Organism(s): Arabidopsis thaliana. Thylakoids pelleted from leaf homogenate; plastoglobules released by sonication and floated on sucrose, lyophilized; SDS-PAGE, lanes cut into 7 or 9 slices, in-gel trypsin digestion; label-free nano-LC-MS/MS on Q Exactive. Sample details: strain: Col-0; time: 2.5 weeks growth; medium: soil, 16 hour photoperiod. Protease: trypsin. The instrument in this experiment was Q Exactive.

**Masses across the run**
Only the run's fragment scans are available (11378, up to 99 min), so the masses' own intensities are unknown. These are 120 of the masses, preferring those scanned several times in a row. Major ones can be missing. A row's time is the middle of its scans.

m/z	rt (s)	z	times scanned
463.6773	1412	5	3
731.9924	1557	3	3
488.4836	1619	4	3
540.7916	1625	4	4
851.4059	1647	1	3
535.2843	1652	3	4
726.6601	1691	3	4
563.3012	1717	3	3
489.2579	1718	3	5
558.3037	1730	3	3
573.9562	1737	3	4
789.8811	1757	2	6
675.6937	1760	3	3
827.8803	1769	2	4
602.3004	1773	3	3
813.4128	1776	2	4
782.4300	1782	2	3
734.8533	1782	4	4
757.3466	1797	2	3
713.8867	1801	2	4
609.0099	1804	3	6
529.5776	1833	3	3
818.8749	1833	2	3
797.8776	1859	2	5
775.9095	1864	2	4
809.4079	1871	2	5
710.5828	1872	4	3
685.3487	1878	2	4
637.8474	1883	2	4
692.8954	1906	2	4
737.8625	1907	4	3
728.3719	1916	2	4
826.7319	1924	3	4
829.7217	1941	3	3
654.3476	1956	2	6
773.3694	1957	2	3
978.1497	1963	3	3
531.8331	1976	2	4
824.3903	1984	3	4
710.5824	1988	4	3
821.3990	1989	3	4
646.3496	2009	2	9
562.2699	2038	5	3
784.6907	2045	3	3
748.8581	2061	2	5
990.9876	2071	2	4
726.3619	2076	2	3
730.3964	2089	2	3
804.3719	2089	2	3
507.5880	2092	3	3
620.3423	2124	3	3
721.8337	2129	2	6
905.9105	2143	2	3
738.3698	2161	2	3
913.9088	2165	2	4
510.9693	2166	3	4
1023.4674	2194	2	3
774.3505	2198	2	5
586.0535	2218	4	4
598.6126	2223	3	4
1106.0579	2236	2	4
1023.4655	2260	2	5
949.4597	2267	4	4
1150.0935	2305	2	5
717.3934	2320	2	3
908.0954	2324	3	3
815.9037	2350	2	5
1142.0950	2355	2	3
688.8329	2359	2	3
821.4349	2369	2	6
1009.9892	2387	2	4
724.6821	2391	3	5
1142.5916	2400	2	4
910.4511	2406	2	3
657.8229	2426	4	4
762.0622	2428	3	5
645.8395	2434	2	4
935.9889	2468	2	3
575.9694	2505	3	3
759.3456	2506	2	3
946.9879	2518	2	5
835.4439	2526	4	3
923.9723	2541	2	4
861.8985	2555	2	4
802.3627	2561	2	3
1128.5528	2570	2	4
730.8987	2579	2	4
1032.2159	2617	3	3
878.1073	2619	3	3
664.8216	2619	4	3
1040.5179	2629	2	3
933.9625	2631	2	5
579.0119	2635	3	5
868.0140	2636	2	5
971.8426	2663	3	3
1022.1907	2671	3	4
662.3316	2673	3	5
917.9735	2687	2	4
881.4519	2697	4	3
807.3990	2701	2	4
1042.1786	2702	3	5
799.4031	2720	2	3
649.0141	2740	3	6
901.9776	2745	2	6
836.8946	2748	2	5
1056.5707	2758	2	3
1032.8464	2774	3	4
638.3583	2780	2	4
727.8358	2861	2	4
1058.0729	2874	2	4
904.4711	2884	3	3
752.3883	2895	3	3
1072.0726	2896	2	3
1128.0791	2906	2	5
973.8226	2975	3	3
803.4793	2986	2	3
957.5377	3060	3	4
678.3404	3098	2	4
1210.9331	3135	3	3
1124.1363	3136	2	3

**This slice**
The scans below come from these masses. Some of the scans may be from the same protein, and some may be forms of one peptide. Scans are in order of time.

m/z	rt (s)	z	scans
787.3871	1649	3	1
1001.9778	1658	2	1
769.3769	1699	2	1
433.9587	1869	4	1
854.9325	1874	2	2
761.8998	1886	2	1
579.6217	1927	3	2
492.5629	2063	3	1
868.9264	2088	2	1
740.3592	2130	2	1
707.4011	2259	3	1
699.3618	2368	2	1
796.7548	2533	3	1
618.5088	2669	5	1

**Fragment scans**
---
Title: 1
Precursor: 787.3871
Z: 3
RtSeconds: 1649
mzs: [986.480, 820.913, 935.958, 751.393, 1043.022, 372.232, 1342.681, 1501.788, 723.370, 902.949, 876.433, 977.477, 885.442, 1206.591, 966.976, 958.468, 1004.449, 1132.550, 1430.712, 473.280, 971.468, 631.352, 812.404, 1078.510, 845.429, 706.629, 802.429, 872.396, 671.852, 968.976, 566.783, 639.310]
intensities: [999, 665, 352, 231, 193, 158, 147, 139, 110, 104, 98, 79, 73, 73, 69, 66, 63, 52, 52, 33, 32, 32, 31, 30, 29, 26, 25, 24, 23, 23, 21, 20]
Interpreted peaks: y4 473.280; y6 +AS 631.352; y9 +EED 1004.449; y10 +K 1132.550; y10²⁺ 566.783; y12 +PI 1342.681; y12²⁺ 671.852; y15²⁺ +PNS 820.913; y16²⁺ +E 885.442; y17²⁺ +T 935.958; y18²⁺ +T 986.480; y19²⁺ +I 1043.022; y15-NH3²⁺ 812.404; y16-H2O²⁺ 876.433; y18-H2O²⁺ 977.477
Candidates, best first: {"SSTITTEPNSPIKEEDASTPQK": 0.90}
From: hypothetical protein (AT9943_LOCUS7030, A0A7G2EB12)

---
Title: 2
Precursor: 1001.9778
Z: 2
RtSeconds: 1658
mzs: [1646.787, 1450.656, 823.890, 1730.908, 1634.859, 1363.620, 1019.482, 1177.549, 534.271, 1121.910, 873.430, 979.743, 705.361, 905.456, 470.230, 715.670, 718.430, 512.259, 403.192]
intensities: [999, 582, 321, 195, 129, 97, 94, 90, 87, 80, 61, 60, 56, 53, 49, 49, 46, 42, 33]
Interpreted peaks: y5 534.271; y9 905.456; y10 +N 1019.482; y12 +SA 1177.549; y14 +GE 1363.620; y15 +S 1450.656; y17 +PV 1646.787; y17²⁺ 823.890; y18²⁺ +V 873.430; int. PVSGE 470.230
Candidates, best first: {"EQVPVSGESANNSGLSNTGR": 0.90}
From: Small ribosomal subunit protein uS11m (NFD3, Q8VZT8)

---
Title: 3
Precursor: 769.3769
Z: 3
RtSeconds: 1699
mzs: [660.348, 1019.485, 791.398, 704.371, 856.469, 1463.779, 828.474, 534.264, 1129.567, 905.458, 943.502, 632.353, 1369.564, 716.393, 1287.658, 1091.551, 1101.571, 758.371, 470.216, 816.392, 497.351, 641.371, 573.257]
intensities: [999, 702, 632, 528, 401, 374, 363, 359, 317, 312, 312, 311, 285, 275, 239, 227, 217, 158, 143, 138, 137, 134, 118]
Interpreted peaks: y5 534.264; y7 +GL 704.371; y8 +S 791.398; y10 +NN 1019.485; b5 660.348; b7 +PV 856.469; b8 +S 943.502; b10 +GE 1129.567; b14²⁺ 758.371; a5 632.353; a7 828.474; a10 1101.571
Candidates, best first: {"FREQVPVSGESANNSGLSNTGR": 0.90}
From: Small ribosomal subunit protein uS11m (NFD3, Q8VZT8)

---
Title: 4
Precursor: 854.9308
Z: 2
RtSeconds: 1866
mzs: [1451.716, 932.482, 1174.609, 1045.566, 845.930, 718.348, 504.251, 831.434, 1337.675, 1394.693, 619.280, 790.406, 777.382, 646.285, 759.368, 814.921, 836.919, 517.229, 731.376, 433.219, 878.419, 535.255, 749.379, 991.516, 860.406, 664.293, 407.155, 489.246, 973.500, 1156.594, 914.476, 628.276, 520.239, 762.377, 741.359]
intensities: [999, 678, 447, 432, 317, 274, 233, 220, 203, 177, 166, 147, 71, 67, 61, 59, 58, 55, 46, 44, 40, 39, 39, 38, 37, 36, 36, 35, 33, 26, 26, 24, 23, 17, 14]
Interpreted peaks: y4 433.219; y5 +A 504.251; y6 +D 619.280; y7 +V 718.348; y8 +I 831.434; y9 +T 932.482; y10 +I 1045.566; y11 +E 1174.609; y12 +Y 1337.675; y13 +G 1394.693; y14 +G 1451.716; y15²⁺ +K 790.406; b5 535.255; b6 +E 664.293; b7 +I 777.382; b8 +T 878.419; b9 +I 991.516; y9-H2O 914.476; y11-H2O 1156.594; b6-H2O 646.285; b7-H2O 759.368; b8-H2O 860.406; b9-H2O 973.500; a7 749.379; precursor-H2O²⁺ 845.930; int. GGYE 407.155
Candidates, best first: {"EKGGYEITIVDASNGR": 0.99}
From: Cytochrome f (petA, P56771)

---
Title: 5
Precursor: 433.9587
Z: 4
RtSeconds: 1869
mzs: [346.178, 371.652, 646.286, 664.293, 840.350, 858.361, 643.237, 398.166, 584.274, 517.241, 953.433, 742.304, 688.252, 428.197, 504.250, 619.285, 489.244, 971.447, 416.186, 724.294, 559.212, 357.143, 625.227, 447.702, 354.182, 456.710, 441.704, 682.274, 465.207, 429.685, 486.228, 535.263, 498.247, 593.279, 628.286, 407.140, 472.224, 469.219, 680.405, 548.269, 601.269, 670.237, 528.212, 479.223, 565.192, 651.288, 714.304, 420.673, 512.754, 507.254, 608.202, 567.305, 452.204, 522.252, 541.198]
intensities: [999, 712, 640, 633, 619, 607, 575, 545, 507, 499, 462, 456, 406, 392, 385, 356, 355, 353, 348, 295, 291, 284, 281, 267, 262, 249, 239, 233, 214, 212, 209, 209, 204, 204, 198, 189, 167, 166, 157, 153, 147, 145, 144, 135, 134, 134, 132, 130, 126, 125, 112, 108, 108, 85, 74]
Interpreted peaks: y3 +NGR 346.178; y5 +AS 504.250; y6 +D[Cation:Al] 643.237; y7 +V 742.304; y7²⁺ 371.652; y8²⁺ +I 428.197; y10²⁺ +IT 535.263; b6 664.293; y4-NH3 416.186; y6-H2O 625.227; y7-H2O 724.294; b4-H2O 354.182; b5-H2O 517.241; b6-H2O 646.286
Candidates, best first: {"EKGGYEITIVDASNGR + an aluminium ion in place of three protons (+23.958 Da) (site open)": 0.40, "other": 0.60}
From: Cytochrome f (petA, P56771), if the peptide is right

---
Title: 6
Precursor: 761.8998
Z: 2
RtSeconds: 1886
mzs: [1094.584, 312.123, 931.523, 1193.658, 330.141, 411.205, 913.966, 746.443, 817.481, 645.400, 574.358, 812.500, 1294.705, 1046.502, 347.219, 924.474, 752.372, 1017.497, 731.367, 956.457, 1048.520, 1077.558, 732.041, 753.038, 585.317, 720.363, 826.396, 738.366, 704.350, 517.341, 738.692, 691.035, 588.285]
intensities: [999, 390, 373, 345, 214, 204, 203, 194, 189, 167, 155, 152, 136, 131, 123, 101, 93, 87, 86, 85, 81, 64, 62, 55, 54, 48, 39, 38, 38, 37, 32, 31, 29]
Interpreted peaks: y5 517.341; y6 +G 574.358; y7 +A 645.400; y8 +T 746.443; y9 +A 817.481; y10 +N 931.523; y11 +Y 1094.584; y12 +V 1193.658; y13 +T 1294.705; b3 +NNT 330.141; y11-NH3 1077.558; b4-H2O 411.205
Candidates, best first: {"NNTVYNATAGGIISK": 0.99}
From: Cytochrome f (petA, P56771)

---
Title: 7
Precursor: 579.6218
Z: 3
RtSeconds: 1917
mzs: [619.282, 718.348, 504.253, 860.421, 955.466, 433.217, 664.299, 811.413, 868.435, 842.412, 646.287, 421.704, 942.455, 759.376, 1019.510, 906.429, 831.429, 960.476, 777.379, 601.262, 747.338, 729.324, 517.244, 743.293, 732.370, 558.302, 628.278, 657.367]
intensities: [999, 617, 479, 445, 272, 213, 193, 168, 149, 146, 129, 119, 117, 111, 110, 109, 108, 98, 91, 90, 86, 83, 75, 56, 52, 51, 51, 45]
Interpreted peaks: y4 433.217; y5 +A 504.253; y6 +D 619.282; y7 +V 718.348; y8 +I 831.429; y9 +T[Formyl] 960.476; b6 664.299; b7 +I 777.379; b8 +T[Formyl] 906.429; b9 +I 1019.510; y6-H2O 601.262; y9-H2O 942.455; b5-H2O 517.244; b6-H2O 646.287; b7-H2O 759.376
Candidates, best first: {"EKGGYEIT[Formyl]IVDASNGR": 0.40, "other": 0.60}
From: Cytochrome f (petA, P56771), if the peptide is right

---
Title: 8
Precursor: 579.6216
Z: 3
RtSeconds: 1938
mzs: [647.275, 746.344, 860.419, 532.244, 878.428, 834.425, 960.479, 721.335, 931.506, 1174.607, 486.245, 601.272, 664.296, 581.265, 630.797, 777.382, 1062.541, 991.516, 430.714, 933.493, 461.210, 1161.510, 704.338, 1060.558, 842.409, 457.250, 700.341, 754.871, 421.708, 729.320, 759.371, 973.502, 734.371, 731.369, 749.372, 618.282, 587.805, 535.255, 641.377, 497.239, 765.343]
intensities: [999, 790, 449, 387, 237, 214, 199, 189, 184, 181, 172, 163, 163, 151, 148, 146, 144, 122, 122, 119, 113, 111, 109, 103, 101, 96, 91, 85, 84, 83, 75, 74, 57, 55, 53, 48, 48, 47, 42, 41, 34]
Relative to scan 4, this peptide measures about 28.00 Da heavier. The peaks in common include scan 4's b5, b6, b7, b8 and b9. Shifted by that mass: scan 4's y4 to 461.210, y5 to 532.244, y6 to 647.275, y7 to 746.344, y9 to 960.479.
Interpreted peaks: y4 461.210; y5 +A 532.244; y6 +D 647.275; y7 +V 746.344; y9 +TI 960.479; b5 535.255; b6 +E 664.296; b7 +I 777.382; b8 +T 878.428; b9 +I 991.516; y7-NH3 729.320; y8-NH3 842.409; y8-NH3²⁺ 421.708; b7-H2O 759.371; b8-H2O 860.419; b8-H2O²⁺ 430.714; b9-H2O 973.502
Candidates, best first: {"EKGGYEITIVDAS[Formyl]NGR": 0.85, "other": 0.15}
From: Cytochrome f (petA, P56771)

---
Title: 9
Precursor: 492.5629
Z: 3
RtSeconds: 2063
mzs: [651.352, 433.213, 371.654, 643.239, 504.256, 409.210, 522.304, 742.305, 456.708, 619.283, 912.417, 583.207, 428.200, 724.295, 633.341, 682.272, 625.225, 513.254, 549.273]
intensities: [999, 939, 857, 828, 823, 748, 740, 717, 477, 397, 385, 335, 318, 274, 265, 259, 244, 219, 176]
Interpreted peaks: y4 433.213; y5 +A 504.256; y6 +D[Cation:Al] 643.239; y7 +V 742.305; y7²⁺ 371.654; y8²⁺ +I 428.200; y6-H2O 625.225; y7-H2O 724.295
Candidates, best first: {"GGYEITIVDASNGR with an aluminium ion in place of three protons (+23.958 Da) (unlocalised)": 0.40, "other": 0.60}
From: Cytochrome f (petA, P56771), if the peptide is right

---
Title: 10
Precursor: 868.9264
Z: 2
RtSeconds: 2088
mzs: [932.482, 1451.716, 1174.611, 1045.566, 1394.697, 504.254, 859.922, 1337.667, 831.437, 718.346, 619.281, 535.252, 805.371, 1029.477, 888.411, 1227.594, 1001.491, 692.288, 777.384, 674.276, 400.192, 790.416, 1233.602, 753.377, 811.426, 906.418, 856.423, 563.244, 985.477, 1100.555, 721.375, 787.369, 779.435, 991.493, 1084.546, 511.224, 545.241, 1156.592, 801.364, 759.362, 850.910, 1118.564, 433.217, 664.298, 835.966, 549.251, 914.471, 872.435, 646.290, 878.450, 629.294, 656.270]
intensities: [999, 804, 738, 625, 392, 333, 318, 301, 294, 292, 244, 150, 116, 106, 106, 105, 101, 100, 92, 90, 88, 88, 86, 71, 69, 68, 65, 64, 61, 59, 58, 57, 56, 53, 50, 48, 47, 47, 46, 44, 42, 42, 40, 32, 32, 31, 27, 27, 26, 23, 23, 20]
Compared with scan 4, the neutral mass is about 27.99 Da heavier. The peaks in common include scan 4's y8, y9, y10, y11, y12, y13, y14 and y15²⁺. Moved by the same mass: that scan's b5 to 563.244, b6 to 692.288, b7 to 805.371, b8 to 906.418.
Interpreted peaks: y4 433.217; y5 +A 504.254; y6 +D 619.281; y7 +V 718.346; y8 +I 831.437; y9 +T 932.482; y10 +I 1045.566; y11 +E 1174.611; y12 +Y 1337.667; y13 +G 1394.697; y14 +G 1451.716; y15²⁺ +K 790.416; b5 563.244; b6 +E 692.288; b7 +I 805.371; b8 +T 906.418; b10 +IV 1118.564; b11 +D 1233.602; y9-H2O 914.471; y11-H2O 1156.592; b5-H2O 545.241; b6-H2O 674.276; b7-H2O 787.369; b8-H2O 888.411; b9-H2O 1001.491; b10-H2O 1100.555; a5 535.252; a6 664.298; a7 777.384; precursor-H2O²⁺ 859.922
Candidates, best first: {"[Formyl]-EKGGYEITIVDASNGR": 0.80, "EK[Formyl]GGYEITIVDASNGR": 0.05}
Localization is not certain.
From: Cytochrome f (petA, P56771)

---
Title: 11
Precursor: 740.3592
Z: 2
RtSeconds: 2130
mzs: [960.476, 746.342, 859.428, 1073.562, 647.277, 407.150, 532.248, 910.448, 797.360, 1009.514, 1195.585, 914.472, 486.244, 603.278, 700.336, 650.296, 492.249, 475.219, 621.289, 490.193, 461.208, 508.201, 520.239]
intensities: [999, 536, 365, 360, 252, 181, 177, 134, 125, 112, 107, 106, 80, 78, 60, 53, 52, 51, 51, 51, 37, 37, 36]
Compared with scan 8, this peptide measures about 257.14 Da lighter. Shared peaks include that scan's y4, y5, y6, y7 and y9. Moved by the same mass: that scan's b7 to 520.239 (b5 here), b8 to 621.289 (b6 here).
Interpreted peaks: y4 461.208; y5 +A 532.248; y6 +D 647.277; y7 +V 746.342; y8 +I 859.428; y9 +T 960.476; y10 +I 1073.562; b5 520.239; b6 +T 621.289; b6-H2O 603.278; a5 492.249
Candidates, best first: {"GGYEITIVDAS[Formyl]NGR": 0.85, "other": 0.15}
From: Cytochrome f (petA, P56771)

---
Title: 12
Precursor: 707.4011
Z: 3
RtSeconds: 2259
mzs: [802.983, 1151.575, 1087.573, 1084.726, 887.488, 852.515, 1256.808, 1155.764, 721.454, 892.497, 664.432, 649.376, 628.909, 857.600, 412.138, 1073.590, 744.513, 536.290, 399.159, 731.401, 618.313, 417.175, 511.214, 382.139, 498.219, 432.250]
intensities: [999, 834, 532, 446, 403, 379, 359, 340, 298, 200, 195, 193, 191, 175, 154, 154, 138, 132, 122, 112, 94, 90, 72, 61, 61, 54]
Interpreted peaks: y6 744.513; y7 +I 857.600; y10 +GGI 1084.726; y11 +A 1155.764; y12 +T 1256.808; y12²⁺ 628.909; y13²⁺ +A 664.432; y14²⁺ +N 721.454; y15²⁺ +Y 802.983; y16²⁺ +V 852.515; b4 417.175
Candidates, best first: {"SNNTVYNATAGGIISKILRK": 0.90}
From: Cytochrome f (petA, P56771)

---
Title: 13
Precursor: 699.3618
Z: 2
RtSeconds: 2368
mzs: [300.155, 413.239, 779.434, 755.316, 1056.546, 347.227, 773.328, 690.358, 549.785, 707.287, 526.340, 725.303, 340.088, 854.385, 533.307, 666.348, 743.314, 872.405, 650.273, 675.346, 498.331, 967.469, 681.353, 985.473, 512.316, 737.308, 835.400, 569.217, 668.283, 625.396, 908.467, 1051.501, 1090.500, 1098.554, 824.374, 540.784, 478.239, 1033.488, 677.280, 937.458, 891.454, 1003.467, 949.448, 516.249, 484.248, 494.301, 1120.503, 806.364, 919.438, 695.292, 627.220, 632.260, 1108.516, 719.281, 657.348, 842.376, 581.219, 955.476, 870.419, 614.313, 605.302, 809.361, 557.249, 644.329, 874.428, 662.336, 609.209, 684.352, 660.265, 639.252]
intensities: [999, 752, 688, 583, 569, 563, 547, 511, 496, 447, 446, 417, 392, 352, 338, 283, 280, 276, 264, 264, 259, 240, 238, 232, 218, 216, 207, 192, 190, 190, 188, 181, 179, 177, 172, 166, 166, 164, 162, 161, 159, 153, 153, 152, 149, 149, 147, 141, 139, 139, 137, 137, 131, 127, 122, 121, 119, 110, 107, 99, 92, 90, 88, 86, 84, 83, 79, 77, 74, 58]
Interpreted peaks: y3 +SIK 347.227; y5 +GE[Cation:Al] 557.249; y7 +SE 773.328; y8 +V 872.405; y9 +L 985.473; y10 +L 1098.554; y10²⁺ 549.785; y11²⁺ +E 614.313; b3 +GLE 300.155; b4 +L 413.239; b6 +LV 625.396; b10 1051.501; y6-H2O 668.283; y7-H2O 755.316; y8-H2O 854.385; y9-H2O 967.469; y10-H2O²⁺ 540.784; y11-H2O²⁺ 605.302; y12-NH3²⁺ 662.336; b10-H2O 1033.488; b11-H2O 1120.503; precursor-H2O²⁺ 690.358
Candidates, best first: {"GLELLVSEGESIK plus an aluminium ion in place of three protons (+23.958 Da), site not determined": 0.90}
From: Cytochrome f (petA, P56771)

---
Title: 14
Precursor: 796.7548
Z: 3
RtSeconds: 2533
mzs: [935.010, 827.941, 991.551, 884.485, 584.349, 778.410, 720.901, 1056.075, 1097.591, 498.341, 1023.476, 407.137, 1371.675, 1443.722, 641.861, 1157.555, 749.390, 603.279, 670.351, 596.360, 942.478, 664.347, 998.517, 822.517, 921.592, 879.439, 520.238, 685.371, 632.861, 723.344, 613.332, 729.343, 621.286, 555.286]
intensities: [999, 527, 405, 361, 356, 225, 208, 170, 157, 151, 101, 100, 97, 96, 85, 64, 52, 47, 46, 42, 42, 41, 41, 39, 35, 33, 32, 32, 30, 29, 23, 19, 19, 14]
Interpreted peaks: y4 498.341; y10²⁺ 584.349; y11²⁺ +N[Deamidated] 641.861; y12²⁺ +S 685.371; y13²⁺ +A 720.901; y14²⁺ +D 778.410; y15²⁺ +V 827.941; y16²⁺ +I 884.485; y17²⁺ +T 935.010; y18²⁺ +I 991.551; y19²⁺ +E 1056.075; b5 520.238; b6 +T 621.286; y11-H2O²⁺ 632.861; b6-H2O 603.279; b17-H2O²⁺ 879.439
Candidates, best first: {"GGYEITIVDASN[Deamidated]GREVIDIIPR": 0.99}
From: Cytochrome f (petA, P56771)

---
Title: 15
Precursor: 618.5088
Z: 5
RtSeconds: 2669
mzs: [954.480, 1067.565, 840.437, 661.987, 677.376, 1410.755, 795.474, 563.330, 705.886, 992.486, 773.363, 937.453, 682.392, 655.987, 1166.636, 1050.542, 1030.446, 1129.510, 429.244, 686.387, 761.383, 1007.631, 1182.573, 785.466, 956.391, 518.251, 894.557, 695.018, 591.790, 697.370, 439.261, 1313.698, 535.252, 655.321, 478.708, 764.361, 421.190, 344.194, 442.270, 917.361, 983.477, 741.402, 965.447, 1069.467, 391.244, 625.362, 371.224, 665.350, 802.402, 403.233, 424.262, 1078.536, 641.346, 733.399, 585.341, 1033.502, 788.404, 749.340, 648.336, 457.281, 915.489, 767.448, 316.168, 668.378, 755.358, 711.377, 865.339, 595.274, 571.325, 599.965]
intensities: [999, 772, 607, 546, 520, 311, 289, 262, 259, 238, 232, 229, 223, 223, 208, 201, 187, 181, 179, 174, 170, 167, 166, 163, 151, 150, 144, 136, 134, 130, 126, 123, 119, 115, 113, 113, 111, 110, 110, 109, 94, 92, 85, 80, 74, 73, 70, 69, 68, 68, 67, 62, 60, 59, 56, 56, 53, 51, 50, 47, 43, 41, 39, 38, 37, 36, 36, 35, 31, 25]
Interpreted peaks: y3 +IDR 403.233; y4 +D 518.251; y5 +H 655.321; y7²⁺ +GE 421.190; y8 +D 956.391; y8²⁺ 478.708; y9²⁺ +L 535.252; y10 +L 1182.573; y10²⁺ 591.790; y11²⁺ +I 648.336; y13²⁺ +PE 761.383; b9 917.361; b10 +L 1030.446; b11 +V 1129.510
Candidates, best first: {"YAAISQDSGLVPIVEPEILLDGEHDIDR and an aluminium ion in place of three protons (+23.958 Da), position not fixed by the fragments": 0.40, "other": 0.60}
From: Fructose-bisphosphate aldolase 2, chloroplastic (FBA2, Q944G9), if the peptide is right

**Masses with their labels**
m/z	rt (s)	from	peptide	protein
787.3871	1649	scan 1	SSTITTEPNSPIKEEDASTPQK	hypothetical protein (A0A7G2EB12)
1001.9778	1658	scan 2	EQVPVSGESANNSGLSNTGR	NFD3
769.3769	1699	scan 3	FREQVPVSGESANNSGLSNTGR	NFD3
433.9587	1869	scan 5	EKGGYEITIVDASNGR, carrying an aluminium ion in place of three protons (+23.958 Da) at an undetermined site (only a guess)	petA, if the peptide is right
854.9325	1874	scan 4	EKGGYEITIVDASNGR	petA
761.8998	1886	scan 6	NNTVYNATAGGIISK	petA
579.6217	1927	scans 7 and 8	EKGGYEITIVDAS[Formyl]NGR	petA
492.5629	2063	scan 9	GGYEITIVDASNGR plus an aluminium ion in place of three protons (+23.958 Da), site not determined (only a guess)	petA, if the peptide is right
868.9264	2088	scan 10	[Formyl]-EKGGYEITIVDASNGR (site uncertain)	petA
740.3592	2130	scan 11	GGYEITIVDAS[Formyl]NGR	petA
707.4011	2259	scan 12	SNNTVYNATAGGIISKILRK	petA
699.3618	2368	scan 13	GLELLVSEGESIK and an aluminium ion in place of three protons (+23.958 Da), position not fixed by the fragments	petA
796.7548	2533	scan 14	GGYEITIVDASN[Deamidated]GREVIDIIPR	petA
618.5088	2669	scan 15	YAAISQDSGLVPIVEPEILLDGEHDIDR + an aluminium ion in place of three protons (+23.958 Da) (site open) (only a guess)	FBA2, if the peptide is right

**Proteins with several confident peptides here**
- Scans 2 and 3: 2 peptides of Small ribosomal subunit protein uS11m (NFD3, Q8VZT8). These scans cover residues 41-62 of its 314 residues.
- Scans 4, 6, 8, 10, 11, 12, 13 and 14: 6 peptides of Cytochrome f (petA, P56771). These scans cover residues 201-257 of its 320 residues. Scans 5, 7 and 9 may belong here too.